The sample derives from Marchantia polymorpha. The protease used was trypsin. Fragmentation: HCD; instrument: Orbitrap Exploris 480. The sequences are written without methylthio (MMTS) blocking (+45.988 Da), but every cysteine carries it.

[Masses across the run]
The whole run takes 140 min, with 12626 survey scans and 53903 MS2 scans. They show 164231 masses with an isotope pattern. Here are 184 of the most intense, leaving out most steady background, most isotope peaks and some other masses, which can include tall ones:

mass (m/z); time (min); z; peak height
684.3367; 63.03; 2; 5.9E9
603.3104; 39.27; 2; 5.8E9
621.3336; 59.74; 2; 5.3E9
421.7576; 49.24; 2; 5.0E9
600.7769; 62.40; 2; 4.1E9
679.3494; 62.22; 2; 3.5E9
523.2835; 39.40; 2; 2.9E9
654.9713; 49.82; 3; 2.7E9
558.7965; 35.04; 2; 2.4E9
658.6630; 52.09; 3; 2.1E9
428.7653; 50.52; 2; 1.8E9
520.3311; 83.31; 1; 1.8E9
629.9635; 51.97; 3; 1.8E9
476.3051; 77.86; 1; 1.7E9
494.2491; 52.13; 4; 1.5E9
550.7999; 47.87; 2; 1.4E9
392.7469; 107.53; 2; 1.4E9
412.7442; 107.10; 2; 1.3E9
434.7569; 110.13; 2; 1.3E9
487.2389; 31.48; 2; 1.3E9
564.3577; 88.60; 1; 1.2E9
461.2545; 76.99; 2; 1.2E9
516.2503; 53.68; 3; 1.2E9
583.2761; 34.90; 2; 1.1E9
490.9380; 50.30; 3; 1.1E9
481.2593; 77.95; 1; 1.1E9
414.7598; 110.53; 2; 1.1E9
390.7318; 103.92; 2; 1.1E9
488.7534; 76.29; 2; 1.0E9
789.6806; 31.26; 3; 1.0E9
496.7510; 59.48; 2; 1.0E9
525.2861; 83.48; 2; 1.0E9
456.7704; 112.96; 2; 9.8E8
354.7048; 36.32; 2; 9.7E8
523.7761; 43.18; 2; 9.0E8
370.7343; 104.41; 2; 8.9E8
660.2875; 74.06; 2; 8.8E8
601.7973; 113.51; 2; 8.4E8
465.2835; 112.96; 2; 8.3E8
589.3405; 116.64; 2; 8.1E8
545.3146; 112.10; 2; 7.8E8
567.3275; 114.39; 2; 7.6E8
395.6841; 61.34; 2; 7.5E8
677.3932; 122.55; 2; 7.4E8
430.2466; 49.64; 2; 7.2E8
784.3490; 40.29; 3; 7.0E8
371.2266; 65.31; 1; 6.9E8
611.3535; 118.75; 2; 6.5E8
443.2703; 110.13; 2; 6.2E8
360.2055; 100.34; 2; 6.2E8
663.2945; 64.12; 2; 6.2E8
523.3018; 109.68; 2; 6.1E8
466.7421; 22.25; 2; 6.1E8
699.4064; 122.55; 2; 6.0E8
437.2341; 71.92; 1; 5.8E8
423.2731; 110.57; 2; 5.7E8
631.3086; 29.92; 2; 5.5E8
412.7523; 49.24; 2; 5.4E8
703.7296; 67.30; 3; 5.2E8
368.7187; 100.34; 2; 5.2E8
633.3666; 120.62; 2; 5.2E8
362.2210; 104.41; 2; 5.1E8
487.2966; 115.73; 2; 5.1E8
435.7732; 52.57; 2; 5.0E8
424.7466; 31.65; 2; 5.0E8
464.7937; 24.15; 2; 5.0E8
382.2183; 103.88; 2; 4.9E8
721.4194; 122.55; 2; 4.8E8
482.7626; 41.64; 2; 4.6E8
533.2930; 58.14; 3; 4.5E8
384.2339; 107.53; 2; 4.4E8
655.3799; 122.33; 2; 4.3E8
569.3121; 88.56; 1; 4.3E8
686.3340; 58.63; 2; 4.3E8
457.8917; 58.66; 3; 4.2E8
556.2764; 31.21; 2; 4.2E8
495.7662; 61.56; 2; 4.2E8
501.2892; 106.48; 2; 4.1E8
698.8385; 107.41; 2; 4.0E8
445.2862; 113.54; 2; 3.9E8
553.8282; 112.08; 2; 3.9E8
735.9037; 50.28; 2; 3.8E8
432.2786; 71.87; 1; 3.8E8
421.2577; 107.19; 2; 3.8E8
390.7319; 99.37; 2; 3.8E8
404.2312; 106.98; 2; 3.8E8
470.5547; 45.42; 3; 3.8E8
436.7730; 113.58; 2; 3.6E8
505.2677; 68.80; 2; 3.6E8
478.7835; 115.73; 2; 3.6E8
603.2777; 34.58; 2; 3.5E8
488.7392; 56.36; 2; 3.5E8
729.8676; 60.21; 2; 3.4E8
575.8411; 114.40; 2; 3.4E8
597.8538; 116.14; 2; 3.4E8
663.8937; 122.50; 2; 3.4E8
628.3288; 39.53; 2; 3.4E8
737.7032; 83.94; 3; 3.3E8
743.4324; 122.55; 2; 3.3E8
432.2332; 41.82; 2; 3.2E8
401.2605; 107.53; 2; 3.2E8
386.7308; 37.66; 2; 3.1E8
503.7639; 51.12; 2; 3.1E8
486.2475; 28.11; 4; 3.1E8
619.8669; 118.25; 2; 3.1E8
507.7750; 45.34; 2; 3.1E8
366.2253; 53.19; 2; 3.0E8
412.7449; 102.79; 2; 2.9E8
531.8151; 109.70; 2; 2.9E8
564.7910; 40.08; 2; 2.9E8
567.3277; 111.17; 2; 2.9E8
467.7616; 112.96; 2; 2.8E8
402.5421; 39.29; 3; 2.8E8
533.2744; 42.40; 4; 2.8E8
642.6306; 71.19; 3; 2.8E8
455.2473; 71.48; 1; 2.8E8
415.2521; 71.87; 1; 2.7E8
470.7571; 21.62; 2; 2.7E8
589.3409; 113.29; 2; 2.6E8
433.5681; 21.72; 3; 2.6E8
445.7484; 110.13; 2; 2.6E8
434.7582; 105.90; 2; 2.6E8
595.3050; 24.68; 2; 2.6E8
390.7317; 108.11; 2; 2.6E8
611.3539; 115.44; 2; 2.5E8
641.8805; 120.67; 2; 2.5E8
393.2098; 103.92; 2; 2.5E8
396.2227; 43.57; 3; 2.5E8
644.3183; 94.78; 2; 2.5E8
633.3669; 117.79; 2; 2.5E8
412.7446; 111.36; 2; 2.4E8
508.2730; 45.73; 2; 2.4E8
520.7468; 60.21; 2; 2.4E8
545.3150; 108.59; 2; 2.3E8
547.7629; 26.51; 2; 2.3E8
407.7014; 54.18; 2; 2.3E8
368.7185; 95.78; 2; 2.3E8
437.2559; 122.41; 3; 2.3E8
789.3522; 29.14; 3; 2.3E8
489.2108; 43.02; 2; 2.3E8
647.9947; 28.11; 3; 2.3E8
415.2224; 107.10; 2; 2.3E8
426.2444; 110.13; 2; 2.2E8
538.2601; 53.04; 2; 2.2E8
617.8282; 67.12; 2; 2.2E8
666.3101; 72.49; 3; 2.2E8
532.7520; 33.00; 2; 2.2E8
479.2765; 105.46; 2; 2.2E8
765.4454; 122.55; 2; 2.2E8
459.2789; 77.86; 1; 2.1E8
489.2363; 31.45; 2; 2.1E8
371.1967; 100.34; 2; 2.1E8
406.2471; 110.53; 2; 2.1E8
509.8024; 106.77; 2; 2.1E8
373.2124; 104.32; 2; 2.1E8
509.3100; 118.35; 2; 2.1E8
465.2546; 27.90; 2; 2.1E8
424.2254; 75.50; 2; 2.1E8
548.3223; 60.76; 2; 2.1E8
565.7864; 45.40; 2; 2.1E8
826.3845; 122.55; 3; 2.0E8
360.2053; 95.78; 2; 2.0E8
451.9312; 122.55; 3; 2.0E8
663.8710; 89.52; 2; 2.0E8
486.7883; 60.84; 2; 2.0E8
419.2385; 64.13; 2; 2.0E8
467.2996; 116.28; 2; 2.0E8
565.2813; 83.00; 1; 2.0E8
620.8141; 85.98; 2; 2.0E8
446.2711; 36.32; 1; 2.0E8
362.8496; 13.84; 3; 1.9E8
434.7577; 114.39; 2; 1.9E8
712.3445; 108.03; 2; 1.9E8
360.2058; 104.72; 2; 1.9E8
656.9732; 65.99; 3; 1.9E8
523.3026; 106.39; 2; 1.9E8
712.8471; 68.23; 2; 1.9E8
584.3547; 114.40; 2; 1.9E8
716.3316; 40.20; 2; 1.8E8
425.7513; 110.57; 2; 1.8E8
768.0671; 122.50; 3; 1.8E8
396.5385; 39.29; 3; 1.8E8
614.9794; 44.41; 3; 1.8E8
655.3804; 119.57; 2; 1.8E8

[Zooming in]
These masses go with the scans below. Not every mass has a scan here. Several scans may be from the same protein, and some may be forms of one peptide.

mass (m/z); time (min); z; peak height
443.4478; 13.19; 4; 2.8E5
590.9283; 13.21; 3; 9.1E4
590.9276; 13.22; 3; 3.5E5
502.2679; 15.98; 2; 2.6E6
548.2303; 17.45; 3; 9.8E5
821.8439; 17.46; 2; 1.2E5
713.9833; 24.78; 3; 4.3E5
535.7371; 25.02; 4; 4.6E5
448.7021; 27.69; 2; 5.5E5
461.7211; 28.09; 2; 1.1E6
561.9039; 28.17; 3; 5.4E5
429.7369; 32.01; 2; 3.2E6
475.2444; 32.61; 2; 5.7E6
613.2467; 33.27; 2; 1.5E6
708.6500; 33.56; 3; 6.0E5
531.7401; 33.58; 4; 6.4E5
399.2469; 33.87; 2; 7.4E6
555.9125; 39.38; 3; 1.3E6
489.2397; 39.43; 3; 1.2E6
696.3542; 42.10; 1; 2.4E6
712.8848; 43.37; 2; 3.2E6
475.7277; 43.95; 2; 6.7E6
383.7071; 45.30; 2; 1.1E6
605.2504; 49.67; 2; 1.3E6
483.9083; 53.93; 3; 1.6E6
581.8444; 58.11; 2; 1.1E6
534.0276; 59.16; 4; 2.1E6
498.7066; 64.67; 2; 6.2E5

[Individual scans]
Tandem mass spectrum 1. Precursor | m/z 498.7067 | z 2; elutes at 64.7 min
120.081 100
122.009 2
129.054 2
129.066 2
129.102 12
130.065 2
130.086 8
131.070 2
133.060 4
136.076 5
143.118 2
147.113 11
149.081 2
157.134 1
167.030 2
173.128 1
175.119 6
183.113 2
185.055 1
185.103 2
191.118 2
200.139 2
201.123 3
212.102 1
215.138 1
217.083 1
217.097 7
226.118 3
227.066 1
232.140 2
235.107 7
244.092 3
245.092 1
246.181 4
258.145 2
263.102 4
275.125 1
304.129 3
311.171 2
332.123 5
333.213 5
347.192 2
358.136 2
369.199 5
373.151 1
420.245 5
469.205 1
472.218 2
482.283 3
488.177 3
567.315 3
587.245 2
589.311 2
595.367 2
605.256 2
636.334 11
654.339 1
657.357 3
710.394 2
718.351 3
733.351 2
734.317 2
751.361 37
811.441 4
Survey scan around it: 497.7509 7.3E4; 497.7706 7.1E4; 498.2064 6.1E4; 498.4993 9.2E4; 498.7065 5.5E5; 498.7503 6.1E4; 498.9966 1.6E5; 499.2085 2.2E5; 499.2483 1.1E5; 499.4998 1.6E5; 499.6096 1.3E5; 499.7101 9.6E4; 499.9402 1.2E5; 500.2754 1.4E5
Suggested sequence: FDS(+79.97)FSSVK
Chance of being right: 0.99
Identified fragments: 120.081 [immonium F], 129.102 [y1-H2O+], 130.086 [y1-NH3+], 147.113 [y1+], 235.107 [a2+], 245.092 [b2-H2O+], 246.181 [y2+], 263.102 [b2+], 332.123 [b3-H3PO4+], 333.213 [y3+], 420.245 [y4+], 567.315 [y5+], 636.334 [y6-H3PO4+], 734.317 [y6+], 751.361 [y7-H3PO4+]

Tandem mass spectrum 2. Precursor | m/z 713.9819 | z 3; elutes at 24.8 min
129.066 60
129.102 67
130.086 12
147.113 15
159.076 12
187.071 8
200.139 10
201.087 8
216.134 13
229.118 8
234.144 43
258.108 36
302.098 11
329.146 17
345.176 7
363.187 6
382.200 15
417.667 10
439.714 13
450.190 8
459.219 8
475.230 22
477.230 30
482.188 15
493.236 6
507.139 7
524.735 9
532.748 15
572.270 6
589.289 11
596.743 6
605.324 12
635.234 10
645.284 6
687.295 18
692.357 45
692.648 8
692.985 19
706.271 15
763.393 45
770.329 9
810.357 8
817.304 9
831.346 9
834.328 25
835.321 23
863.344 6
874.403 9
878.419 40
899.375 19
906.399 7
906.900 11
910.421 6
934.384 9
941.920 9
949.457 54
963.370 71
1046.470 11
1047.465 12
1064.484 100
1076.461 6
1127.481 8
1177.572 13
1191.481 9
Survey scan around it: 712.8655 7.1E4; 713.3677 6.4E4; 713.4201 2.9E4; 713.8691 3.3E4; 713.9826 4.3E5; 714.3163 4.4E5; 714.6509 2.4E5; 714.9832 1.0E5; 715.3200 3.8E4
Suggested sequence: GAEAKDDM(+15.99)EIDADASKNESK
Chance of being right: 0.99
Identified fragments: 129.066 [b2+], 129.102 [y1-H2O+], 130.086 [y1-NH3+], 147.113 [y1+], 159.076 [internal AS], 187.071 [internal DA], 200.139 [internal AK], 201.087 [internal AE], 216.134 [y2-H2O+], 229.118 [internal ID], 234.144 [y2+], 258.108 [b3+], 302.098 [internal DAD], 329.146 [b4+], 345.176 [y3-H2O+], 363.187 [y3+], 382.200 [y7++], 417.667 [b8++], 439.714 [y8++], 459.219 [y4-H2O+], 475.230 [y9++], 477.230 [y4+], 482.188 [b9++], 507.139 [internal DDM(+15.99)E], 532.748 [y10++], 572.270 [b6+], 589.289 [y11++], 605.324 [y5+], 687.295 [b7+], 692.357 [y6+], 692.648 [precursor-CH4SO+++], 692.985 [precursor-CH4SO+++ M+1], 763.393 [y7+], 770.329 [b8-CH4SO+], 817.304 [b8-NH3+], 834.328 [b8+], 874.403 [y16-CH4SO++], 878.419 [y8+], 899.375 [b9-CH4SO+], 906.399 [y16++], 906.900 [y16++ M+1], 941.920 [y17++], 949.457 [y9+], 963.370 [b9+], 1046.470 [y10-H2O+], 1047.465 [y10-NH3+], 1064.484 [y10+], 1076.461 [b10+], 1127.481 [b11-CH4SO+], 1177.572 [y11+], 1191.481 [b11+]

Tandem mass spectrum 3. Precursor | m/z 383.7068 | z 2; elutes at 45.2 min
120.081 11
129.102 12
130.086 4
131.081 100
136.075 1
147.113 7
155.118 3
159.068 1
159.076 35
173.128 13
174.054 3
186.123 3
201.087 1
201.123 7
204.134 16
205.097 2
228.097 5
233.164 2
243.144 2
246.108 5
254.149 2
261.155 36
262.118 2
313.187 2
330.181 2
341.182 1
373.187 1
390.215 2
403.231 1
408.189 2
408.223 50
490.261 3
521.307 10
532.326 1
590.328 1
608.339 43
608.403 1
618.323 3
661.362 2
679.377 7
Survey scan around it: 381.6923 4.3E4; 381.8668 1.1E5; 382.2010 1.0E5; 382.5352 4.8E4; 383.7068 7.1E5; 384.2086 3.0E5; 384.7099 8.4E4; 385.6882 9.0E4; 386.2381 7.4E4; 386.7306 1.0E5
Suggested sequence: SASLFGGK
Chance of being right: 0.99
Identified fragments: 120.081 [immonium F], 129.102 [y1-H2O+], 130.086 [y1-NH3+], 131.081 [a2+], 147.113 [y1+], 159.076 [b2+], 173.128 [internal SL-CO], 186.123 [y2-H2O+], 201.123 [internal SL], 204.134 [y2+], 205.097 [internal FG], 228.097 [b3-H2O+], 243.144 [y3-H2O+], 246.108 [b3+], 261.155 [y3+], 262.118 [internal FGG], 341.182 [b4-H2O+], 390.215 [y4-H2O+], 408.223 [y4+], 521.307 [y5+], 590.328 [y6-H2O+], 608.339 [y6+], 661.362 [y7-H2O+], 679.377 [y7+]

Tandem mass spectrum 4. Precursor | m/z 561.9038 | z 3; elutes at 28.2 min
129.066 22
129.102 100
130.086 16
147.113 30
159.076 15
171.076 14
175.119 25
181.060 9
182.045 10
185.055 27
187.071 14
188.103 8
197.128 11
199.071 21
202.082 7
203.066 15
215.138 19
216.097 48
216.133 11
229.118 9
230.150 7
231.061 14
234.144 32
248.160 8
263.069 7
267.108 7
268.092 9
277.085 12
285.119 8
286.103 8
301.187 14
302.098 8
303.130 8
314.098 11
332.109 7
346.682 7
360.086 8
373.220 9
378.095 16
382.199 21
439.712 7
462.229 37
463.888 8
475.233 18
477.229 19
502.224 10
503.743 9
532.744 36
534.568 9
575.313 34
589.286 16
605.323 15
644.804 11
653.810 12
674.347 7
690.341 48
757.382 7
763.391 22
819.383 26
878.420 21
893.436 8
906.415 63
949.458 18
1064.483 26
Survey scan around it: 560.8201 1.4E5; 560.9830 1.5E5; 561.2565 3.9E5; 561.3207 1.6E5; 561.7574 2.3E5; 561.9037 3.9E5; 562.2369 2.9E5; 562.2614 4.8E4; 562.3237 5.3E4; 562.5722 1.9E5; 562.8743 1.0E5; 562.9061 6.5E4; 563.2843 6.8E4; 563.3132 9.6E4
Against scan 2, the neutral mass is about 456.23 Da lighter. Recurring here: that scan's y7++, y8+, y8++, y9+, y9++, y10+, y10++ and y11++. Shifted by that mass: scan 2's b7+ to 231.061 (b2+ here), b8+ to 378.095 (b3+ here).
Suggested sequence: DDM(+15.99)EIDADASKNESK
Chance of being right: 0.99
Identified fragments: 129.102 [y1-H2O+], 130.086 [y1-NH3+], 147.113 [y1+], 203.066 [a2+], 216.133 [y2-H2O+], 231.061 [b2+], 234.144 [y2+], 302.098 [internal DAD], 314.098 [b3-CH4SO+], 346.682 [y6++], 360.086 [b3-H2O+], 378.095 [b3+], 382.199 [y7++], 439.712 [y8++], 475.233 [y9++], 477.229 [y4+], 532.744 [y10++], 589.286 [y11++], 605.323 [y5+], 644.804 [y12-H2O++], 653.810 [y12++], 674.347 [y6-H2O+], 763.391 [y7+], 878.420 [y8+], 949.458 [y9+], 1064.483 [y10+]

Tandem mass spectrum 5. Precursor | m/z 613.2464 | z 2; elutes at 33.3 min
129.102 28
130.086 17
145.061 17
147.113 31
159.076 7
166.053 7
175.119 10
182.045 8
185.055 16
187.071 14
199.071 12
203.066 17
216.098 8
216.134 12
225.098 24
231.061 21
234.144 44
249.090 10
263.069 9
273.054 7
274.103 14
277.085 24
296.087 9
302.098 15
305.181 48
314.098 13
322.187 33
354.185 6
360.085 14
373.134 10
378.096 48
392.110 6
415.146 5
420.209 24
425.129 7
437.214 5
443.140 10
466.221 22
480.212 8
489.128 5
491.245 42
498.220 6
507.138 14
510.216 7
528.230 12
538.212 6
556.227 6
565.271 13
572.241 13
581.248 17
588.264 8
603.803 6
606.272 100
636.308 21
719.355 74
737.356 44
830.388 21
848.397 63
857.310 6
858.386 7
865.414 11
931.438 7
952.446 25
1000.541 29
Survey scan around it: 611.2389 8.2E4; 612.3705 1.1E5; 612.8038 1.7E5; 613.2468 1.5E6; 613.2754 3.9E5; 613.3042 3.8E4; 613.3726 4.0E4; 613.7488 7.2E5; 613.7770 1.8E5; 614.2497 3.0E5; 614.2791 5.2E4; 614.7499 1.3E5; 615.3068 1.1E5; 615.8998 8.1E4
Against scan 4, the neutral mass is about 458.21 Da lighter. Recurring here: scan 4's b2+, b3+, y1+ and y2+. Moved by the same mass: that scan's y7+ to 305.181 (y3+ here), y8+ to 420.209 (y4+ here), y9+ to 491.245 (y5+ here), y10+ to 606.272 (y6+ here).
Suggested sequence: DDM(+15.99)EIDADASK
Chance of being right: 0.99
Identified fragments: 129.102 [y1-H2O+], 130.086 [y1-NH3+], 147.113 [y1+], 159.076 [internal AS], 187.071 [internal DA], 203.066 [a2+], 216.134 [y2-H2O+], 231.061 [b2+], 234.144 [y2+], 249.090 [internal M(+15.99)E-CO], 263.069 [internal DM(+15.99)], 274.103 [internal DAS], 277.085 [internal M(+15.99)E], 302.098 [internal DAD], 305.181 [y3+], 314.098 [b3-CH4SO+], 360.085 [b3-H2O+], 373.134 [internal DADA], 378.096 [b3+], 392.110 [internal DM(+15.99)E], 420.209 [y4+], 443.140 [b4-CH4SO+], 466.221 [y9-CH4SO++], 489.128 [b4-H2O+], 491.245 [y5+], 498.220 [y9++], 507.138 [b4+], 556.227 [b5-CH4SO+], 581.248 [precursor-CH4SO++], 588.264 [y6-H2O+], 606.272 [y6+], 719.355 [y7+], 830.388 [y8-H2O+], 848.397 [y8+], 857.310 [b8-CH4SO+], 931.438 [y9-CH4SO+]

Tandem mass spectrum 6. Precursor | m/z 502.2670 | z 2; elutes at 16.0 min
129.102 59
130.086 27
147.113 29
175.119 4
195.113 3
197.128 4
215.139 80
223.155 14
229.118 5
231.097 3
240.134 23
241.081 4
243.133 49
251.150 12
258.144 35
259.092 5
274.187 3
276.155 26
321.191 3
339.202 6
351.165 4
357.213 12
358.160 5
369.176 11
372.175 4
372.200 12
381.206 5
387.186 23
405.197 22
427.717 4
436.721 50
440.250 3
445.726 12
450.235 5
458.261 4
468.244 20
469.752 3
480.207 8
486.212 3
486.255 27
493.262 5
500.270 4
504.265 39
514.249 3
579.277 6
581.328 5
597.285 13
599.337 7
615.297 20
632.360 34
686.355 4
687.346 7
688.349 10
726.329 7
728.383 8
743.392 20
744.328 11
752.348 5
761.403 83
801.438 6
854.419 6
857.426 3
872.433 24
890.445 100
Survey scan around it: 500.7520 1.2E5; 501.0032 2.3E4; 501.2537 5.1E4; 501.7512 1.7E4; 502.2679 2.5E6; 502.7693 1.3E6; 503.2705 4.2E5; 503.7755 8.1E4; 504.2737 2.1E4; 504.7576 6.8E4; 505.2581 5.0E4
Suggested sequence: IEEKVEEK
Chance of being right: 0.99
Identified fragments: 129.102 [y1-H2O+], 130.086 [y1-NH3+], 147.113 [y1+], 215.139 [a2+], 229.118 [internal VE], 231.097 [internal EE-CO], 241.081 [internal EE-H2O], 243.133 [b2+], 258.144 [y2-H2O+], 259.092 [internal EE], 276.155 [y2+], 339.202 [internal EKV-H2O], 357.213 [internal EKV], 358.160 [internal VEE], 372.175 [b3+], 372.200 [y6-H2O++], 381.206 [y6++], 387.186 [y3-H2O+], 405.197 [y3+], 436.721 [y7-H2O++], 445.726 [y7++], 486.255 [y4-H2O+], 493.262 [precursor-H2O++], 500.270 [b4+], 504.265 [y4+], 581.328 [b5-H2O+], 599.337 [b5+], 632.360 [y5+], 728.383 [b6+], 743.392 [y6-H2O+], 761.403 [y6+], 857.426 [b7+], 872.433 [y7-H2O+], 890.445 [y7+]

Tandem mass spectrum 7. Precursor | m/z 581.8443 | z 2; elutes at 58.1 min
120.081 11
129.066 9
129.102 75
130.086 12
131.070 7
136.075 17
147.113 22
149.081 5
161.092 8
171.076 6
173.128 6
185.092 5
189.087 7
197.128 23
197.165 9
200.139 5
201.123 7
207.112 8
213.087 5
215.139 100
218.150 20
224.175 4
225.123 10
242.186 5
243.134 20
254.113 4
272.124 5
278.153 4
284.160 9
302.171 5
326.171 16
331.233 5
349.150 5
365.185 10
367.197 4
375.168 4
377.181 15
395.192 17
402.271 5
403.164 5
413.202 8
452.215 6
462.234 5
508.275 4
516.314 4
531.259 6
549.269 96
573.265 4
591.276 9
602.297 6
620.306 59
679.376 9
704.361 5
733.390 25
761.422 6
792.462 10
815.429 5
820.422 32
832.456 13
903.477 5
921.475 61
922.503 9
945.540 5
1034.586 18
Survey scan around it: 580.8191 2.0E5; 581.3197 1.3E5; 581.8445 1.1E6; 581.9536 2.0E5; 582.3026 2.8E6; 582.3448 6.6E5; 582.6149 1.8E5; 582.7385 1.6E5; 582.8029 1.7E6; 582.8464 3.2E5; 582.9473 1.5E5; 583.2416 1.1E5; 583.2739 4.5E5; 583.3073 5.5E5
Suggested sequence: KIELYNAIAK
Chance of being right: 0.50
Alternative assignments: KLELYNAIAK (0.50)
The sequence fits with Ile and with Leu.
Identified fragments for the first candidate: 129.102 [y1-H2O+], 130.086 [y1-NH3+], 136.075 [immonium Y], 147.113 [y1+], 200.139 [y2-H2O+], 201.123 [y2-NH3+], 218.150 [y2+], 224.175 [b2-H2O+], 242.186 [b2+], 331.233 [y3+], 402.271 [y4+], 516.314 [y5+], 679.376 [y6+], 761.422 [b6+], 792.462 [y7+], 815.429 [b7-NH3+], 832.456 [b7+], 945.540 [b8+], 1034.586 [y9+]
Probable second peptide in the scan: EITSLAPSSMK (2+), giving 243.134 [b2+], 278.153 [y2+], 365.185 [y3+], 452.215 [y4+], 549.269 [y5+], 620.306 [y6+], 733.390 [y7+], 820.422 [y8+], 921.475 [y9+]

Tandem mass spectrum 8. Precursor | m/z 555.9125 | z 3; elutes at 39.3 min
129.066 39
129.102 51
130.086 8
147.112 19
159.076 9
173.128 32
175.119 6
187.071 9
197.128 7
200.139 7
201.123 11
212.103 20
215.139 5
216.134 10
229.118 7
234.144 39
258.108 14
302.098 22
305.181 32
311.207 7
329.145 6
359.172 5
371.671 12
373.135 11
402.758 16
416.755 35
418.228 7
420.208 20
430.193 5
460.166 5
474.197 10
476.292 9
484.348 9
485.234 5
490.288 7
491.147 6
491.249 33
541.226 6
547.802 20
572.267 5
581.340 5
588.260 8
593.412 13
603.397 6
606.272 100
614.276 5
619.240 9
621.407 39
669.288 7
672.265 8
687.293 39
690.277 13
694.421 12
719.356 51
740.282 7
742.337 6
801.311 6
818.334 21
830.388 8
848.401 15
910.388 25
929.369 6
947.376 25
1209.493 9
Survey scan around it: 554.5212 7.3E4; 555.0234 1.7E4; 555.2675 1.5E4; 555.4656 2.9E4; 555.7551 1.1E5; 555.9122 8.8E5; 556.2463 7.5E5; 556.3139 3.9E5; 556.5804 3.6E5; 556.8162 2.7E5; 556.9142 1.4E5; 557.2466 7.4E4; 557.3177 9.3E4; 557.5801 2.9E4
Compared with scan 5, the neutral mass is about 440.24 Da heavier. Recurring here: that scan's y1+, y2+, y3+, y4+, y5+, y6+, y7+ and y8+. Shifted by that mass: that scan's b3+ to 818.334 (b8+ here), b4+ to 947.376 (b9+ here).
Suggested sequence: GAEAKDDMEIDADASK
Chance of being right: 0.99
Identified fragments: 129.066 [b2+], 129.102 [y1-H2O+], 130.086 [y1-NH3+], 147.112 [y1+], 159.076 [internal AS], 187.071 [internal DA], 200.139 [internal AK], 201.123 [internal ID-CO], 216.134 [y2-H2O+], 229.118 [internal ID], 234.144 [y2+], 258.108 [b3+], 302.098 [internal DAD], 305.181 [y3+], 329.145 [b4+], 373.135 [internal DADA], 420.208 [y4+], 430.193 [internal AKDD], 474.197 [b9++], 491.147 [internal DDME], 491.249 [y5+], 572.267 [b6+], 588.260 [y6-H2O+], 606.272 [y6+], 687.293 [b7+], 719.356 [y7+], 801.311 [b8-NH3+], 818.334 [b8+], 830.388 [y8-H2O+], 848.401 [y8+], 929.369 [b9-H2O+], 947.376 [b9+], 1209.493 [y11+]

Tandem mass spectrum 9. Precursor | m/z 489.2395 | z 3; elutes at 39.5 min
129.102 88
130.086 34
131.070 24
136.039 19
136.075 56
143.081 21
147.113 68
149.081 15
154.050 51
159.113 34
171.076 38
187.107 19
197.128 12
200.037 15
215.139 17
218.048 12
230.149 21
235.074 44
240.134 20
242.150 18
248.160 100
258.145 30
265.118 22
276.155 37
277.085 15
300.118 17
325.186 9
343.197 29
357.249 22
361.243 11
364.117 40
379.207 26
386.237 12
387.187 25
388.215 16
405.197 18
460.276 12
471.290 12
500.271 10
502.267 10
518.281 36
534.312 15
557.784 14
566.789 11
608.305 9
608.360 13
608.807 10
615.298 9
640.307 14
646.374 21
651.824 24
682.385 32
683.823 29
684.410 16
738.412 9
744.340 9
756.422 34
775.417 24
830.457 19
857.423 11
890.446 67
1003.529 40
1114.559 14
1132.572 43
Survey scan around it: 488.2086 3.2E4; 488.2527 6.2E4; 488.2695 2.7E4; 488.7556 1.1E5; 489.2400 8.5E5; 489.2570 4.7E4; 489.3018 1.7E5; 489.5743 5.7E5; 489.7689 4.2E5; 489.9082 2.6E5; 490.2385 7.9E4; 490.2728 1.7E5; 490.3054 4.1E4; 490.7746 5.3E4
Suggested sequence: VSM(+15.99)EIDEKIEEK
Chance of being right: 0.99
Identified fragments: 129.102 [y1-H2O+], 130.086 [y1-NH3+], 147.113 [y1+], 159.113 [a2+], 187.107 [b2+], 258.145 [y2-H2O+], 276.155 [y2+], 364.117 [internal SM(+15.99)E], 379.207 [y6-H2O++], 387.187 [y3-H2O+], 388.215 [y6++], 405.197 [y3+], 500.271 [y4-H2O+], 502.267 [y8++], 518.281 [y4+], 557.784 [y9-H2O++], 566.789 [y9++], 608.305 [y10-CH4SO++], 608.807 [y10-CH4SO++ M+1], 640.307 [y10++], 646.374 [y5+], 651.824 [y11-CH4SO++], 683.823 [y11++], 775.417 [y6+], 890.446 [y7+], 1003.529 [y8+], 1114.559 [y9-H2O+], 1132.572 [y9+]

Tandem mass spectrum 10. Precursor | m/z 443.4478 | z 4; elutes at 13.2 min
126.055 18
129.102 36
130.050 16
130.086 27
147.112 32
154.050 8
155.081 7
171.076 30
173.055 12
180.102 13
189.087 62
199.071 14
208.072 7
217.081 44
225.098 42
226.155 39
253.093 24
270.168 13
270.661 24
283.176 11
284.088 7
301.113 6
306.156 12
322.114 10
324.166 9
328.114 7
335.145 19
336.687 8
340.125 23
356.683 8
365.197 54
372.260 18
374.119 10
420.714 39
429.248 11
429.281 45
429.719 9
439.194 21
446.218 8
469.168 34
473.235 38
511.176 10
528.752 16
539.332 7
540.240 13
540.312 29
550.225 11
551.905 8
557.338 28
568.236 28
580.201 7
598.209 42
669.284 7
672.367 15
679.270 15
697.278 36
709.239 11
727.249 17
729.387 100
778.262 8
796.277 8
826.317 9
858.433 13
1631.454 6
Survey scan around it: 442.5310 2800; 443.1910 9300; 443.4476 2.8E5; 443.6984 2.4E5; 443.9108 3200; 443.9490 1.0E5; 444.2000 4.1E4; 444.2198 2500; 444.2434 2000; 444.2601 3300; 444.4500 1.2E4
Suggested sequence: VSHDEEESEGDQGPKK
Chance of being right: 0.99
Identified fragments: 129.102 [y1-H2O+], 130.086 [y1-NH3+], 147.112 [y1+], 155.081 [internal GP], 173.055 [internal GD], 189.087 [internal ES-CO], 199.071 [internal ES-H2O], 217.081 [internal ES], 225.098 [internal SH], 226.155 [internal PK], 253.093 [internal HD], 270.661 [y5-NH3++], 283.176 [internal GPK], 301.113 [internal GDQ], 306.156 [b3-H2O+], 322.114 [internal SHD-H2O], 324.166 [b3+], 336.687 [y6++], 340.125 [internal SHD], 356.683 [y7-NH3++], 365.197 [y7++], 372.260 [y3+], 374.119 [internal DEE], 420.714 [y8-H2O++], 429.281 [y4+], 429.719 [y8++], 439.194 [b4+], 469.168 [internal SHDE], 473.235 [y9++], 511.176 [internal HDEE], 528.752 [y10-H2O++], 540.240 [a5+], 540.312 [y5-NH3+], 550.225 [b5-H2O+], 557.338 [y5+], 568.236 [b5+], 669.284 [a6+], 672.367 [y6+], 679.270 [b6-H2O+], 697.278 [b6+], 729.387 [y7+], 826.317 [b7+], 858.433 [y8+]

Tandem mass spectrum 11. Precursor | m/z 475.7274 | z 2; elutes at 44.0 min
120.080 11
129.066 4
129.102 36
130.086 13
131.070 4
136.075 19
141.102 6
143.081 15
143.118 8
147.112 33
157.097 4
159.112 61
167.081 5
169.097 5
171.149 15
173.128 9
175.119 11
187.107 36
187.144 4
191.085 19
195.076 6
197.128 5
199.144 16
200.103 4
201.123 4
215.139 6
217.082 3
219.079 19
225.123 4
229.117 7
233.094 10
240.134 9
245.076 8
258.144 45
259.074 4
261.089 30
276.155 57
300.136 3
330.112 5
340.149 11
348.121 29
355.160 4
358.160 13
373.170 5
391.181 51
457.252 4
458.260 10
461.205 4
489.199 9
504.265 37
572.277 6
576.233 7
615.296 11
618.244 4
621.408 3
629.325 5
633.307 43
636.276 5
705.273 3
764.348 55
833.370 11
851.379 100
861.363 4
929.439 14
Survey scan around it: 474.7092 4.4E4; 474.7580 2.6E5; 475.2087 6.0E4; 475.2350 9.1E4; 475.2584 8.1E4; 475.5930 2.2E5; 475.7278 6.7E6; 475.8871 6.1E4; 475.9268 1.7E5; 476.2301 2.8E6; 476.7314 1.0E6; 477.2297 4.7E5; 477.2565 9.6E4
Compared with scan 9, this peptide measures about 515.26 Da lighter. Shared peaks include scan 9's b2+, y1+ and y2+.
Suggested sequence: VSMEIDEK
Chance of being right: 0.99
Identified fragments: 129.102 [y1-H2O+], 130.086 [y1-NH3+], 147.112 [y1+], 159.112 [a2+], 169.097 [b2-H2O+], 187.107 [b2+], 191.085 [internal SM-CO], 201.123 [internal ID-CO], 217.082 [internal DE-CO], 219.079 [internal SM], 229.117 [internal ID], 233.094 [internal ME-CO], 245.076 [internal DE], 258.144 [y2-H2O+], 261.089 [internal ME], 276.155 [y2+], 300.136 [b3-H2O+], 330.112 [internal SME-H2O], 340.149 [internal EID-H2O], 348.121 [internal SME], 358.160 [internal EID], 373.170 [y3-H2O+], 391.181 [y3+], 461.205 [internal SMEI], 489.199 [internal MEID], 504.265 [y4+], 615.296 [y5-H2O+], 633.307 [y5+], 764.348 [y6+], 833.370 [y7-H2O+], 851.379 [y7+]

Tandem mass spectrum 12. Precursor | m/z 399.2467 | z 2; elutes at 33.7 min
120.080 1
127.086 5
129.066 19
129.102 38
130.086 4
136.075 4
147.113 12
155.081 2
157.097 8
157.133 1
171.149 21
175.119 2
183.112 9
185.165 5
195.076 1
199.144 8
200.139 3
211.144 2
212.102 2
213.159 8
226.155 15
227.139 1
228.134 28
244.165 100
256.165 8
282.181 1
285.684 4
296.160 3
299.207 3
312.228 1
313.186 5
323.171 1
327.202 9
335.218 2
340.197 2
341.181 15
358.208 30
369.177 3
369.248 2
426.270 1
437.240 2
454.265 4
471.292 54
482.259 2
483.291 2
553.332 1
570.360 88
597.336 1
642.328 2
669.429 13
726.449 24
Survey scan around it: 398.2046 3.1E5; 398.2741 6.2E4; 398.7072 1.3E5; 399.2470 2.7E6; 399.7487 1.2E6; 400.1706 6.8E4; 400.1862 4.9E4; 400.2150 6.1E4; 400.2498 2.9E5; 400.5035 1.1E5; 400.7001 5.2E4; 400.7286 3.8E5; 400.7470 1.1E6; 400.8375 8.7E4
Suggested sequence: AGVVLNPK
Chance of being right: 0.99
Identified fragments: 129.066 [b2+], 129.102 [y1-H2O+], 130.086 [y1-NH3+], 147.113 [y1+], 157.097 [internal GV], 171.149 [internal VV-CO], 185.165 [internal VL-CO], 199.144 [internal VV], 200.139 [a3+], 212.102 [internal NP], 213.159 [internal VL], 226.155 [y2-H2O+], 227.139 [y2-NH3+], 228.134 [b3+], 244.165 [y2+], 256.165 [internal GVV], 285.684 [y5++], 299.207 [a4+], 312.228 [internal VVL], 327.202 [b4+], 335.218 [y6++], 340.197 [y3-H2O+], 341.181 [y3-NH3+], 358.208 [y3+], 369.248 [internal GVVL], 426.270 [internal VVLN], 454.265 [y4-NH3+], 471.292 [y4+], 553.332 [y5-NH3+], 570.360 [y5+], 669.429 [y6+], 726.449 [y7+]

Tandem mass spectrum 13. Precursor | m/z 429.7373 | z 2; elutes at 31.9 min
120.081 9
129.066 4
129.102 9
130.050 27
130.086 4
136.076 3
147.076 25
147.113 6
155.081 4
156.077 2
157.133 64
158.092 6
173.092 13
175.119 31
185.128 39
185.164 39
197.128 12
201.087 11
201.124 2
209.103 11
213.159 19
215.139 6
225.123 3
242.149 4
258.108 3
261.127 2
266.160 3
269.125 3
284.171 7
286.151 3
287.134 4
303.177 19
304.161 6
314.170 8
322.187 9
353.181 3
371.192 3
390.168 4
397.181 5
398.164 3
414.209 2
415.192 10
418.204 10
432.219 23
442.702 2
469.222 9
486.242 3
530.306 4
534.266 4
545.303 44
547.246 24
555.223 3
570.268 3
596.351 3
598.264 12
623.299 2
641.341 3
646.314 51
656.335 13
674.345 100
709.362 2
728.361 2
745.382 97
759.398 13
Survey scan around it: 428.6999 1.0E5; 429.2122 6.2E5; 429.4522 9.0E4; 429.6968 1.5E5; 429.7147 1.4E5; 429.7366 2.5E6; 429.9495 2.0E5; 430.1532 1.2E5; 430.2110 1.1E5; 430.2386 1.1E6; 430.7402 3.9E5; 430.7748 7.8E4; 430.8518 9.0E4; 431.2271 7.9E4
Suggested sequence: LAEIQER
Chance of being right: 0.70
Alternative assignments: IAEIQER (0.30)
The sequence fits with Ile and with Leu.
Identified fragments for the first candidate: 157.133 [a2+], 158.092 [y1-NH3+], 173.092 [internal AE-CO], 175.119 [y1+], 185.128 [b2+], 201.087 [internal AE], 242.149 [internal IQ], 258.108 [internal QE], 286.151 [y2-H2O+], 287.134 [y2-NH3+], 304.161 [y2+], 314.170 [b3+], 353.181 [internal EIQ-H2O], 371.192 [internal EIQ], 414.209 [y3-H2O+], 415.192 [y3-NH3+], 432.219 [y3+], 545.303 [y4+], 656.335 [y5-H2O+], 674.345 [y5+], 728.361 [y6-NH3+], 745.382 [y6+]

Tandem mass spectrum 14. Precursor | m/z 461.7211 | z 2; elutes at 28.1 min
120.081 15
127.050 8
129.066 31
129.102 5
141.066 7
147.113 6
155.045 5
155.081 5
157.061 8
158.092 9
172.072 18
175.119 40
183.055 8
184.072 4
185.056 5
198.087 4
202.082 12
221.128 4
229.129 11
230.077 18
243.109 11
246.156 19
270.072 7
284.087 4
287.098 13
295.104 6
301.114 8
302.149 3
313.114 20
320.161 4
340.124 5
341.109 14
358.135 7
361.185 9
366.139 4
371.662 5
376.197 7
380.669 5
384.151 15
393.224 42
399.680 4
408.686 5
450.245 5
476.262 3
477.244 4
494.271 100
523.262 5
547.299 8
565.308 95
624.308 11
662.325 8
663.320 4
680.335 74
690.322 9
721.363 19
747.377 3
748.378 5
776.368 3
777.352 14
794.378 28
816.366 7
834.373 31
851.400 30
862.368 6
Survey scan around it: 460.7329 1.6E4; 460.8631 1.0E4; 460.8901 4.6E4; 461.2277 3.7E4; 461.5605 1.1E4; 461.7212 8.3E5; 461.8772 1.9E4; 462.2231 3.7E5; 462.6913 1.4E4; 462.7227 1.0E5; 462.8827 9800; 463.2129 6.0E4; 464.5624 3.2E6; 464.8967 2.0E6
Suggested sequence: AGNDATFAR
Chance of being right: 0.99
Identified fragments: 120.081 [immonium F], 129.066 [b2+], 158.092 [y1-NH3+], 172.072 [internal GN], 175.119 [y1+], 202.082 [internal ND-CO], 229.129 [y2-NH3+], 230.077 [internal ND], 243.109 [b3+], 246.156 [y2+], 287.098 [internal GND], 301.114 [internal NDA], 302.149 [internal ATF-H2O], 320.161 [internal ATF], 340.124 [b4-H2O+], 341.109 [b4-NH3+], 358.135 [b4+], 376.197 [y3-NH3+], 393.224 [y3+], 476.262 [y4-H2O+], 477.244 [y4-NH3+], 494.271 [y4+], 547.299 [y5-H2O+], 565.308 [y5+], 662.325 [y6-H2O+], 680.335 [y6+], 776.368 [y7-H2O+], 777.352 [y7-NH3+], 794.378 [y7+], 834.373 [y8-NH3+], 851.400 [y8+]

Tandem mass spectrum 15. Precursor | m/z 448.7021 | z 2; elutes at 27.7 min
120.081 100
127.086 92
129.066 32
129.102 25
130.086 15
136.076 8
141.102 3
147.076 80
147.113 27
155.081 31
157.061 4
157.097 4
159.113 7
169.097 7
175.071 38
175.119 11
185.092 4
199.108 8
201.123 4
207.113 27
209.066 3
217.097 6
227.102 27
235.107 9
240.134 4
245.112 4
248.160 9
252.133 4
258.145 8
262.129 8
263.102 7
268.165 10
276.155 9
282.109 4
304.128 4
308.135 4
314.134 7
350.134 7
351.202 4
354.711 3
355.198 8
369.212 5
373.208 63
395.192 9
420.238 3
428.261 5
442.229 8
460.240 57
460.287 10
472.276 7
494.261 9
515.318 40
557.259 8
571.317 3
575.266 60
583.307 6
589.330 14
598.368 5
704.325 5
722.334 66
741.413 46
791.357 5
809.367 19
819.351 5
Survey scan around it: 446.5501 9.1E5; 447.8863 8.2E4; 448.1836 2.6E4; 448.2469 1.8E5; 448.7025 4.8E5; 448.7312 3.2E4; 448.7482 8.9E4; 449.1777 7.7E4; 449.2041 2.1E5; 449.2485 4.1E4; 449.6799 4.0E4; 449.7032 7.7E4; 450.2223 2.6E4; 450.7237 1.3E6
Suggested sequence: SSFDSPEK
Chance of being right: 0.99
Identified fragments: 120.081 [immonium F], 129.102 [y1-H2O+], 130.086 [y1-NH3+], 147.076 [a2+], 147.113 [y1+], 157.061 [b2-H2O+], 157.097 [internal SP-CO], 175.071 [b2+], 185.092 [internal SP], 199.108 [internal PE-CO], 207.113 [internal SF-CO], 217.097 [internal SF-H2O], 227.102 [internal PE], 235.107 [internal SF], 258.145 [y2-H2O+], 263.102 [internal FD], 276.155 [y2+], 304.128 [b3-H2O+], 314.134 [internal SPE], 350.134 [internal SFD], 355.198 [y3-H2O+], 373.208 [y3+], 442.229 [y4-H2O+], 460.240 [y4+], 557.259 [y5-H2O+], 575.266 [y5+], 704.325 [y6-H2O+], 722.334 [y6+], 791.357 [y7-H2O+], 809.367 [y7+]

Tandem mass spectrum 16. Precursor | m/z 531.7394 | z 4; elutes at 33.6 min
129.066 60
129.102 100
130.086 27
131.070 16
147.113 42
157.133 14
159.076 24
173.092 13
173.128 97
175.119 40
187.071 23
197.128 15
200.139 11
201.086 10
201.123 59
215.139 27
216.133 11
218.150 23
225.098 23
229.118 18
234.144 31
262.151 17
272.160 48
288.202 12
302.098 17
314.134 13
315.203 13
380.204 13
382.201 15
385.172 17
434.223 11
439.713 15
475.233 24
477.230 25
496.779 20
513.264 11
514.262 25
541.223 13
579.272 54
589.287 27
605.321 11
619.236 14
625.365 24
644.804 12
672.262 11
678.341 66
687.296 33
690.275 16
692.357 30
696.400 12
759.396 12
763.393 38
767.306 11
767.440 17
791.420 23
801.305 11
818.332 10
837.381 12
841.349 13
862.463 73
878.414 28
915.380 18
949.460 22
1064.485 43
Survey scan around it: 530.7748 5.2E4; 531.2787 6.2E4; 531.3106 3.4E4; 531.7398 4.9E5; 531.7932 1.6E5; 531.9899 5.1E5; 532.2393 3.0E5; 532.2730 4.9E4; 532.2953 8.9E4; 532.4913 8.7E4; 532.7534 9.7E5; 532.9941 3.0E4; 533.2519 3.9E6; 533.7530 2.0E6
Compared with scan 2, this peptide measures about 16.00 Da lighter. Shared peaks include that scan's y7+, y7++, y8+, y8++, y9+, y9++, y10+ and y11++. Shifted by that mass: that scan's b8+ to 818.332.
Suggested sequence: GAEAKDDMEIDADASKNESK
Chance of being right: 0.99
Identified fragments: 129.066 [b2+], 129.102 [y1-H2O+], 130.086 [y1-NH3+], 147.113 [y1+], 173.092 [y3-H2O++], 216.133 [y2-H2O+], 234.144 [y2+], 302.098 [internal DAD], 382.201 [y7++], 439.713 [y8++], 475.233 [y9++], 477.230 [y4+], 589.287 [y11++], 605.321 [y5+], 644.804 [y12-H2O++], 687.296 [b7+], 692.357 [y6+], 763.393 [y7+], 801.305 [b8-NH3+], 818.332 [b8+], 878.414 [y8+], 949.460 [y9+], 1064.485 [y10+]

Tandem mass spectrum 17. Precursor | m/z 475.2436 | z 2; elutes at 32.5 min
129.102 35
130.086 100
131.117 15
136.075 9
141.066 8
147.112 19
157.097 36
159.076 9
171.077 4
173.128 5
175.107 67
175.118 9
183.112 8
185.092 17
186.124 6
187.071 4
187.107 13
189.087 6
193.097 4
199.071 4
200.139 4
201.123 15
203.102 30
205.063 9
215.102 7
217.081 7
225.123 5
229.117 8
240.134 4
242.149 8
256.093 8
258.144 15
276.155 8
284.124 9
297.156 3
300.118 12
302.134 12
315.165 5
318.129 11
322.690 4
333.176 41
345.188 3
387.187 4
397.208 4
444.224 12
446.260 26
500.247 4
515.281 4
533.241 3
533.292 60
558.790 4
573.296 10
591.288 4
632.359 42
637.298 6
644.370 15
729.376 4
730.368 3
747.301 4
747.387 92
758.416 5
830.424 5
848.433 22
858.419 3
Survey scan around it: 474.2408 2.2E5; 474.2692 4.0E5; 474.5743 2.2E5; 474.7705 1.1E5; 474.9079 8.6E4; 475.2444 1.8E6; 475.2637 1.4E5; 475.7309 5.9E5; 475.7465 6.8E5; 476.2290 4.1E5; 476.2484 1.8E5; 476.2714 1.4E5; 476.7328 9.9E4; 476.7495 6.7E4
Suggested sequence: TTDVSLGEK
Chance of being right: 0.99
Identified fragments: 129.102 [y1-H2O+], 130.086 [y1-NH3+], 147.112 [y1+], 159.076 [internal GE-CO], 173.128 [internal SL-CO], 175.107 [a2+], 183.112 [internal SL-H2O], 185.092 [b2-H2O+], 187.071 [internal GE], 187.107 [internal VS], 189.087 [internal TD-CO], 199.071 [internal TD-H2O], 201.123 [internal SL], 203.102 [b2+], 215.102 [internal DV], 217.081 [internal TD], 258.144 [y2-H2O+], 276.155 [y2+], 284.124 [internal DVS-H2O], 300.118 [b3-H2O+], 302.134 [internal DVS], 315.165 [y3-H2O+], 318.129 [b3+], 333.176 [y3+], 387.187 [internal SLGE], 446.260 [y4+], 515.281 [y5-H2O+], 533.292 [y5+], 632.359 [y6+], 729.376 [y7-H2O+], 747.387 [y7+], 830.424 [y8-H2O+], 848.433 [y8+]

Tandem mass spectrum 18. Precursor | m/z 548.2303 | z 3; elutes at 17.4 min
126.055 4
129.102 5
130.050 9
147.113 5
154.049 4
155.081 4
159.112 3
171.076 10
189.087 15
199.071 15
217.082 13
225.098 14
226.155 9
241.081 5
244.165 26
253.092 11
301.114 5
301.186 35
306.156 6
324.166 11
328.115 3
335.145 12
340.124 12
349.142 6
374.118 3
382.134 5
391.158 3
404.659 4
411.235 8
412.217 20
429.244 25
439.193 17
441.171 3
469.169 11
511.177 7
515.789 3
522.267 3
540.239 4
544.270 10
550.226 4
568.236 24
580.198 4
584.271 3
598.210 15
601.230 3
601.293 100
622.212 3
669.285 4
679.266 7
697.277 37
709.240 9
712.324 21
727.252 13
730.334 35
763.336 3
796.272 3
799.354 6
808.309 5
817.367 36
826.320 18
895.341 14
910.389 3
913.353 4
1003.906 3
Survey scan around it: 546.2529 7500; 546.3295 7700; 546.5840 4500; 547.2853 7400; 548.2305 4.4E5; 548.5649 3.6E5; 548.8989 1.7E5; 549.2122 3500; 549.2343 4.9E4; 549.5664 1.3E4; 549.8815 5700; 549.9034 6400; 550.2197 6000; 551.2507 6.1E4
Compared with scan 10, the neutral mass is about 128.09 Da lighter. Shared peaks include that scan's b3+, b4+, b5+, b6+, b7+ and y1+. Shifted by that mass: that scan's y3+ to 244.165 (y2+ here), y4+ to 301.186 (y3+ here), y5+ to 429.244 (y4+ here), y6+ to 544.270 (y5+ here), y7+ to 601.293 (y6+ here).
Suggested sequence: VSHDEEESEGDQGPK
Chance of being right: 0.99
Identified fragments: 129.102 [y1-H2O+], 147.113 [y1+], 155.081 [internal GP], 159.112 [a2+], 189.087 [internal ES-CO], 199.071 [internal ES-H2O], 217.082 [internal ES], 225.098 [internal SH], 226.155 [y2-H2O+], 244.165 [y2+], 253.092 [internal HD], 301.114 [internal GDQ], 301.186 [y3+], 306.156 [b3-H2O+], 324.166 [b3+], 340.124 [internal SHD], 349.142 [b6++], 374.118 [internal DEE], 382.134 [internal HDE], 404.659 [b7-H2O++], 411.235 [y4-H2O+], 412.217 [y4-NH3+], 429.244 [y4+], 439.193 [b4+], 469.169 [internal SHDE], 511.177 [internal HDEE], 540.239 [a5+], 544.270 [y5+], 550.226 [b5-H2O+], 568.236 [b5+], 584.271 [y6-NH3+], 601.293 [y6+], 669.285 [a6+], 679.266 [b6-H2O+], 697.277 [b6+], 712.324 [y7-H2O+], 730.334 [y7+], 799.354 [y8-H2O+], 808.309 [b7-H2O+], 817.367 [y8+], 826.320 [b7+], 895.341 [b8-H2O+], 913.353 [b8+]

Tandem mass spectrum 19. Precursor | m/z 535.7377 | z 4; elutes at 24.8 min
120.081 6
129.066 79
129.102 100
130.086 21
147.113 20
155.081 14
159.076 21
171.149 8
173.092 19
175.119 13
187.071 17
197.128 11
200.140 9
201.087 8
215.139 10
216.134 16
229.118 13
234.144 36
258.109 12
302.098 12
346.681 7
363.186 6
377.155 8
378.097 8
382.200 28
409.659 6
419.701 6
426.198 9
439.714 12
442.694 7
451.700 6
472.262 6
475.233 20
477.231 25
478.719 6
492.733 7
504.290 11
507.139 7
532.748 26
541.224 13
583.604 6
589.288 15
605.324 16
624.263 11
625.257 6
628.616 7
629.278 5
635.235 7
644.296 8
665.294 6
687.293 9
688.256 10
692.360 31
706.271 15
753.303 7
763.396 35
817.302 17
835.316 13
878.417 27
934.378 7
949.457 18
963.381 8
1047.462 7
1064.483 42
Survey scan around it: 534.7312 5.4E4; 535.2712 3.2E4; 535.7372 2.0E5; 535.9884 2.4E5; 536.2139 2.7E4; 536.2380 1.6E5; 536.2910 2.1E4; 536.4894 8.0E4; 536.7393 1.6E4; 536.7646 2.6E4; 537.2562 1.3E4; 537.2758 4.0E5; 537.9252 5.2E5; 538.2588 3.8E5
The same neutral mass as scan 2, at another charge and at about the same time. Shared peaks include scan 2's y7++, y8+, y8++, y9+, y9++, y10+, y10++ and y11++.
Suggested sequence: GAEAKDDM(+15.99)EIDADASKNESK
Chance of being right: 0.99
Identified fragments: 129.066 [b2+], 129.102 [y1-H2O+], 130.086 [y1-NH3+], 147.113 [y1+], 159.076 [internal AS], 173.092 [y3-H2O++], 187.071 [internal DA], 200.140 [internal AK], 201.087 [internal AE], 216.134 [y2-H2O+], 229.118 [internal ID], 234.144 [y2+], 258.109 [b3+], 302.098 [internal DAD], 346.681 [y6++], 363.186 [y3+], 378.097 [internal DDM(+15.99)], 382.200 [y7++], 439.714 [y8++], 475.233 [y9++], 477.231 [y4+], 507.139 [internal DDM(+15.99)E], 532.748 [y10++], 589.288 [y11++], 605.324 [y5+], 687.293 [b7+], 692.360 [y6+], 763.396 [y7+], 817.302 [b8-NH3+], 878.417 [y8+], 949.457 [y9+], 1047.462 [y10-NH3+], 1064.483 [y10+]

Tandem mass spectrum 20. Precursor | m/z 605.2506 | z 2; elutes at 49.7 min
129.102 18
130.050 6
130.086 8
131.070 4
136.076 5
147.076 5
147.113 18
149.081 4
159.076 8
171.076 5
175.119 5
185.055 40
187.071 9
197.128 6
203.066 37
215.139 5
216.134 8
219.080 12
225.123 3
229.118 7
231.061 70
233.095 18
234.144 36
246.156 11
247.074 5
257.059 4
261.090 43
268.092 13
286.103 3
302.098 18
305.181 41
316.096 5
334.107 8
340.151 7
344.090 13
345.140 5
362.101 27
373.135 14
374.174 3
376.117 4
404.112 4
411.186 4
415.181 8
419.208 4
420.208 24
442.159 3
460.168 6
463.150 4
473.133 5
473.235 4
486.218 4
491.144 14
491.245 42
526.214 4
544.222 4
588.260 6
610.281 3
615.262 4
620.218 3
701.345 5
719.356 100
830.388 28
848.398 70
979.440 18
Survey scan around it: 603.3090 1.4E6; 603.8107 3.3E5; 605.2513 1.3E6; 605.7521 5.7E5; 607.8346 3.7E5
Relative to scan 5, the neutral mass is about 15.99 Da lighter. The peaks in common include that scan's b2+, y1+, y2+, y3+, y4+, y5+, y7+ and y8+. Shifted by that mass: scan 5's b3+ to 362.101, b4+ to 491.144.
Suggested sequence: DDMEIDADASK
Chance of being right: 0.99
Identified fragments: 129.102 [y1-H2O+], 130.086 [y1-NH3+], 147.113 [y1+], 159.076 [internal AS], 187.071 [internal DA], 203.066 [a2+], 216.134 [y2-H2O+], 219.080 [internal DM-CO], 229.118 [internal ID], 231.061 [b2+], 233.095 [internal ME-CO], 234.144 [y2+], 247.074 [internal DM], 261.090 [internal ME], 302.098 [internal DAD], 305.181 [y3+], 334.107 [a3+], 344.090 [b3-H2O+], 345.140 [internal ADAS], 362.101 [b3+], 373.135 [internal DADA], 374.174 [internal MEI], 376.117 [internal DME], 415.181 [internal IDAD], 420.208 [y4+], 463.150 [a4+], 473.133 [b4-H2O+], 473.235 [y5-H2O+], 491.144 [b4+], 491.245 [y5+], 588.260 [y6-H2O+], 701.345 [y7-H2O+], 719.356 [y7+], 830.388 [y8-H2O+], 848.398 [y8+], 979.440 [y9+]

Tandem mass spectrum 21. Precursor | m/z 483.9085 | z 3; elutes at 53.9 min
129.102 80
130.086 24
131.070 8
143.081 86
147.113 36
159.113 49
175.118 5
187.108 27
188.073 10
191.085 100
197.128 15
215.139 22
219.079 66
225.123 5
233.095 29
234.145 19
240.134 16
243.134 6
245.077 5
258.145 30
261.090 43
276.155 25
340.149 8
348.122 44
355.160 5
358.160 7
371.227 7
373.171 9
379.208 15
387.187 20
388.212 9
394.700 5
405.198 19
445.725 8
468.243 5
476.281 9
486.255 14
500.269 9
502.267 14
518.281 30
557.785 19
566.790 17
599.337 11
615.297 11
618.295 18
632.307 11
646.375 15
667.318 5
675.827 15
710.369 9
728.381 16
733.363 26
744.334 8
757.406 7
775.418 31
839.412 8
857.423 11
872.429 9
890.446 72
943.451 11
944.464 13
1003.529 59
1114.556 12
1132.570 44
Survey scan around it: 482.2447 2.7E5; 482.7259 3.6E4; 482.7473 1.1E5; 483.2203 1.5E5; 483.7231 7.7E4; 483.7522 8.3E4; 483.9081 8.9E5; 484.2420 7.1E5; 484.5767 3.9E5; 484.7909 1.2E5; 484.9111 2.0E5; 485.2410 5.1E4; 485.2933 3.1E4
Against scan 9, this peptide measures about 15.99 Da lighter. Recurring here: scan 9's y5+, y6+, y6++, y7+, y8+, y8++, y9+ and y9++. Shifted by that mass, divided by the ion's charge: that scan's y10++ to 632.307, y11++ to 675.827.
Suggested sequence: VSMEIDEKIEEK
Chance of being right: 0.99
Identified fragments: 129.102 [y1-H2O+], 130.086 [y1-NH3+], 147.113 [y1+], 159.113 [a2+], 187.108 [b2+], 191.085 [internal SM-CO], 215.139 [internal EI-CO], 219.079 [internal SM], 225.123 [internal EI-H2O], 233.095 [internal ME-CO], 243.134 [internal EI], 245.077 [internal DE], 258.145 [y2-H2O+], 261.090 [internal ME], 276.155 [y2+], 340.149 [internal EID-H2O], 348.122 [internal SME], 355.160 [internal DEK-H2O], 358.160 [internal EID], 371.227 [internal EKI], 373.171 [internal DEK], 379.208 [y6-H2O++], 387.187 [y3-H2O+], 388.212 [y6++], 405.198 [y3+], 445.725 [y7++], 486.255 [internal IDEK], 500.269 [y4-H2O+], 502.267 [y8++], 518.281 [y4+], 557.785 [y9-H2O++], 566.790 [y9++], 632.307 [y10++], 646.375 [y5+], 667.318 [y11-NH3++], 675.827 [y11++], 757.406 [y6-H2O+], 775.418 [y6+], 872.429 [y7-H2O+], 890.446 [y7+], 1003.529 [y8+], 1114.556 [y9-H2O+], 1132.570 [y9+]

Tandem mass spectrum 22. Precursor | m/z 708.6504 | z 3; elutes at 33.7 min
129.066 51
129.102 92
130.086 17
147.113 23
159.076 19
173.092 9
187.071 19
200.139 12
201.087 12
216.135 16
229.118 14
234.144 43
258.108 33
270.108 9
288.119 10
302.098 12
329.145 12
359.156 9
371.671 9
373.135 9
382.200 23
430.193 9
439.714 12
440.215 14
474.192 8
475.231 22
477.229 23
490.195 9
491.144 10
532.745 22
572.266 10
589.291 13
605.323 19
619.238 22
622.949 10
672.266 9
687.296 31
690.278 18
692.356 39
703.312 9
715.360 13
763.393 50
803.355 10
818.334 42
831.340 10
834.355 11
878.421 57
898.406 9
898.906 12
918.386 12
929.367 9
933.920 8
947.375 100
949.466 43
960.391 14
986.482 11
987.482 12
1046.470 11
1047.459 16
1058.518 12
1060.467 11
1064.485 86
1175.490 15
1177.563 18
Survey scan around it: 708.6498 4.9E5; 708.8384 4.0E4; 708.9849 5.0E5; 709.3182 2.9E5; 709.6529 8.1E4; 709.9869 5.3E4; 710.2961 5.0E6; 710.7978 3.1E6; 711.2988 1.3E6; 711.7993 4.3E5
The same neutral mass as scan 16, at another charge and at about the same time. Shared peaks include scan 16's y7+, y7++, y8+, y8++, y9+, y9++, y10+ and y11++.
Suggested sequence: GAEAKDDMEIDADASKNESK
Chance of being right: 0.99
Identified fragments: 129.066 [b2+], 129.102 [y1-H2O+], 130.086 [y1-NH3+], 147.113 [y1+], 159.076 [internal AS], 173.092 [y3-H2O++], 187.071 [internal DA], 200.139 [internal AK], 201.087 [internal AE], 216.135 [y2-H2O+], 229.118 [internal ID], 234.144 [y2+], 258.108 [b3+], 302.098 [internal DAD], 329.145 [b4+], 359.156 [internal KDD], 373.135 [internal DADA], 382.200 [y7++], 430.193 [internal AKDD], 439.714 [y8++], 440.215 [b5-NH3+], 474.192 [b9++], 475.231 [y9++], 477.229 [y4+], 490.195 [internal KDDM], 491.144 [internal DDME], 532.745 [y10++], 572.266 [b6+], 589.291 [y11++], 605.323 [y5+], 622.949 [y17+++], 687.296 [b7+], 692.356 [y6+], 763.393 [y7+], 818.334 [b8+], 834.355 [y15++], 878.421 [y8+], 898.406 [y16++], 898.906 [y16++ M+1], 929.367 [b9-H2O+], 933.920 [y17++], 947.375 [b9+], 949.466 [y9+], 1046.470 [y10-H2O+], 1047.459 [y10-NH3+], 1060.467 [b10+], 1064.485 [y10+], 1175.490 [b11+], 1177.563 [y11+]

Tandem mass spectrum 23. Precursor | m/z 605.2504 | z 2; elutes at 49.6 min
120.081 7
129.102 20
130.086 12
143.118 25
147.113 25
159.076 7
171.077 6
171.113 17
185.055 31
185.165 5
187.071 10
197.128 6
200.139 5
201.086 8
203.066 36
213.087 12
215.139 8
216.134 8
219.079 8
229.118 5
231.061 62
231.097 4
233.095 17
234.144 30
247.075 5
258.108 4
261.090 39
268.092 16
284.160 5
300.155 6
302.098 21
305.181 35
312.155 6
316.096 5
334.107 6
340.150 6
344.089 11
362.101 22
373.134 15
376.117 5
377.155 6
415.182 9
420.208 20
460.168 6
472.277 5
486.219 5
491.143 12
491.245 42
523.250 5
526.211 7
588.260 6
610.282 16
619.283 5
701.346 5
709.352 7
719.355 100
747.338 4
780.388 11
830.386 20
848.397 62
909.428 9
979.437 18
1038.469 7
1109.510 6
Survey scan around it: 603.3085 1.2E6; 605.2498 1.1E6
Same precursor as scan 20 and at about the same time. Recurring here: scan 20's y1+, y2+, y3+, y4+, y5+, y7+, y8+ and y9+.
Suggested sequence: DDMEIDADASK
Chance of being right: 0.99
Identified fragments: 129.102 [y1-H2O+], 130.086 [y1-NH3+], 147.113 [y1+], 159.076 [internal AS], 187.071 [internal DA], 203.066 [a2+], 216.134 [y2-H2O+], 219.079 [internal DM-CO], 229.118 [internal ID], 231.061 [b2+], 233.095 [internal ME-CO], 234.144 [y2+], 247.075 [internal DM], 258.108 [internal ADA], 261.090 [internal ME], 300.155 [internal IDA], 302.098 [internal DAD], 305.181 [y3+], 334.107 [a3+], 344.089 [b3-H2O+], 362.101 [b3+], 373.134 [internal DADA], 376.117 [internal DME], 415.182 [internal IDAD], 420.208 [y4+], 491.143 [b4+], 491.245 [y5+], 588.260 [y6-H2O+], 701.346 [y7-H2O+], 719.355 [y7+], 830.386 [y8-H2O+], 848.397 [y8+], 979.437 [y9+]

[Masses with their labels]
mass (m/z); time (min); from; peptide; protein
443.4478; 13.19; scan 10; VSHDEEESEGDQGPKK; DEK-C domain-containing protein (A0A176VFR9)
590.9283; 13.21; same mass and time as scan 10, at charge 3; VSHDEEESEGDQGPKK; DEK-C domain-containing protein (A0A176VFR9)
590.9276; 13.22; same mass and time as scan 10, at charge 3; VSHDEEESEGDQGPKK; DEK-C domain-containing protein (A0A176VFR9)
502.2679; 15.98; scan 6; IEEKVEEK; DEK-C domain-containing protein (A0A176VFR9)
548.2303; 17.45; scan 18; VSHDEEESEGDQGPK; DEK-C domain-containing protein (A0A176VFR9)
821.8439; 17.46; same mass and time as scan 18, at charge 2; VSHDEEESEGDQGPK; DEK-C domain-containing protein (A0A176VFR9)
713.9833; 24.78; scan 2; GAEAKDDM(+15.99)EIDADASKNESK; DEK-C domain-containing protein (A0A176VFR9)
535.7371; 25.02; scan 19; GAEAKDDM(+15.99)EIDADASKNESK; DEK-C domain-containing protein (A0A176VFR9)
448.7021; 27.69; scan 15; SSFDSPEK; Uncharacterized protein (A0A176VWI1)
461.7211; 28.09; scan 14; AGNDATFAR; Uncharacterized protein (A0A176VWI1)
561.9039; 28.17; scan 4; DDM(+15.99)EIDADASKNESK; DEK-C domain-containing protein (A0A176VFR9)
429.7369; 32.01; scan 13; LAEIQER (I or L uncertain); Uncharacterized protein (A0A176VWI1)
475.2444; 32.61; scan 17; TTDVSLGEK; DEK-C domain-containing protein (A0A176VFR9)
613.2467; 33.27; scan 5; DDM(+15.99)EIDADASK; DEK-C domain-containing protein (A0A176VFR9)
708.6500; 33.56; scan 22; GAEAKDDMEIDADASKNESK; DEK-C domain-containing protein (A0A176VFR9)
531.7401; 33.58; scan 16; GAEAKDDMEIDADASKNESK; DEK-C domain-containing protein (A0A176VFR9)
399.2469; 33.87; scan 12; AGVVLNPK; DEK-C domain-containing protein (A0A176VFR9)
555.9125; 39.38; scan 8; GAEAKDDMEIDADASK; DEK-C domain-containing protein (A0A176VFR9)
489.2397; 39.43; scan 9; VSM(+15.99)EIDEKIEEK; DEK-C domain-containing protein (A0A176VFR9)
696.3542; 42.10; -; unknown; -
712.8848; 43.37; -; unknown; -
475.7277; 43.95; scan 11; VSMEIDEK; DEK-C domain-containing protein (A0A176VFR9)
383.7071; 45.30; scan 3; SASLFGGK; Uncharacterized protein (A0A176VWI1)
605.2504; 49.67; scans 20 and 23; DDMEIDADASK; DEK-C domain-containing protein (A0A176VFR9)
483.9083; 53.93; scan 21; VSMEIDEKIEEK; DEK-C domain-containing protein (A0A176VFR9)
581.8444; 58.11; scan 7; KIELYNAIAK (I or L uncertain); Uncharacterized protein (A0A176VWI1)
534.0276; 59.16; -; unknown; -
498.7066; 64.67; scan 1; FDS(+79.97)FSSVK; Uncharacterized protein (A0A176VWI1)

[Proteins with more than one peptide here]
- Scans 1, 3, 7, 13, 14 and 15: 6 peptides of Uncharacterized protein (AXG93_48s1110, A0A176VWI1). These scans cover residues 642-648, 691-700, 885-892, 1062-1069 and 1133-1149 of its 1189 residues.
- Scans 2, 4, 5, 6, 8, 9, 10, 11, 12, 16, 17, 18, 19, 20, 21, 22 and 23: 11 peptides of DEK-C domain-containing protein (AXG93_2958s1190, A0A176VFR9). These scans cover residues 122-141, 149-164, 173-180, 371-379 and 494-509 of its 798 residues.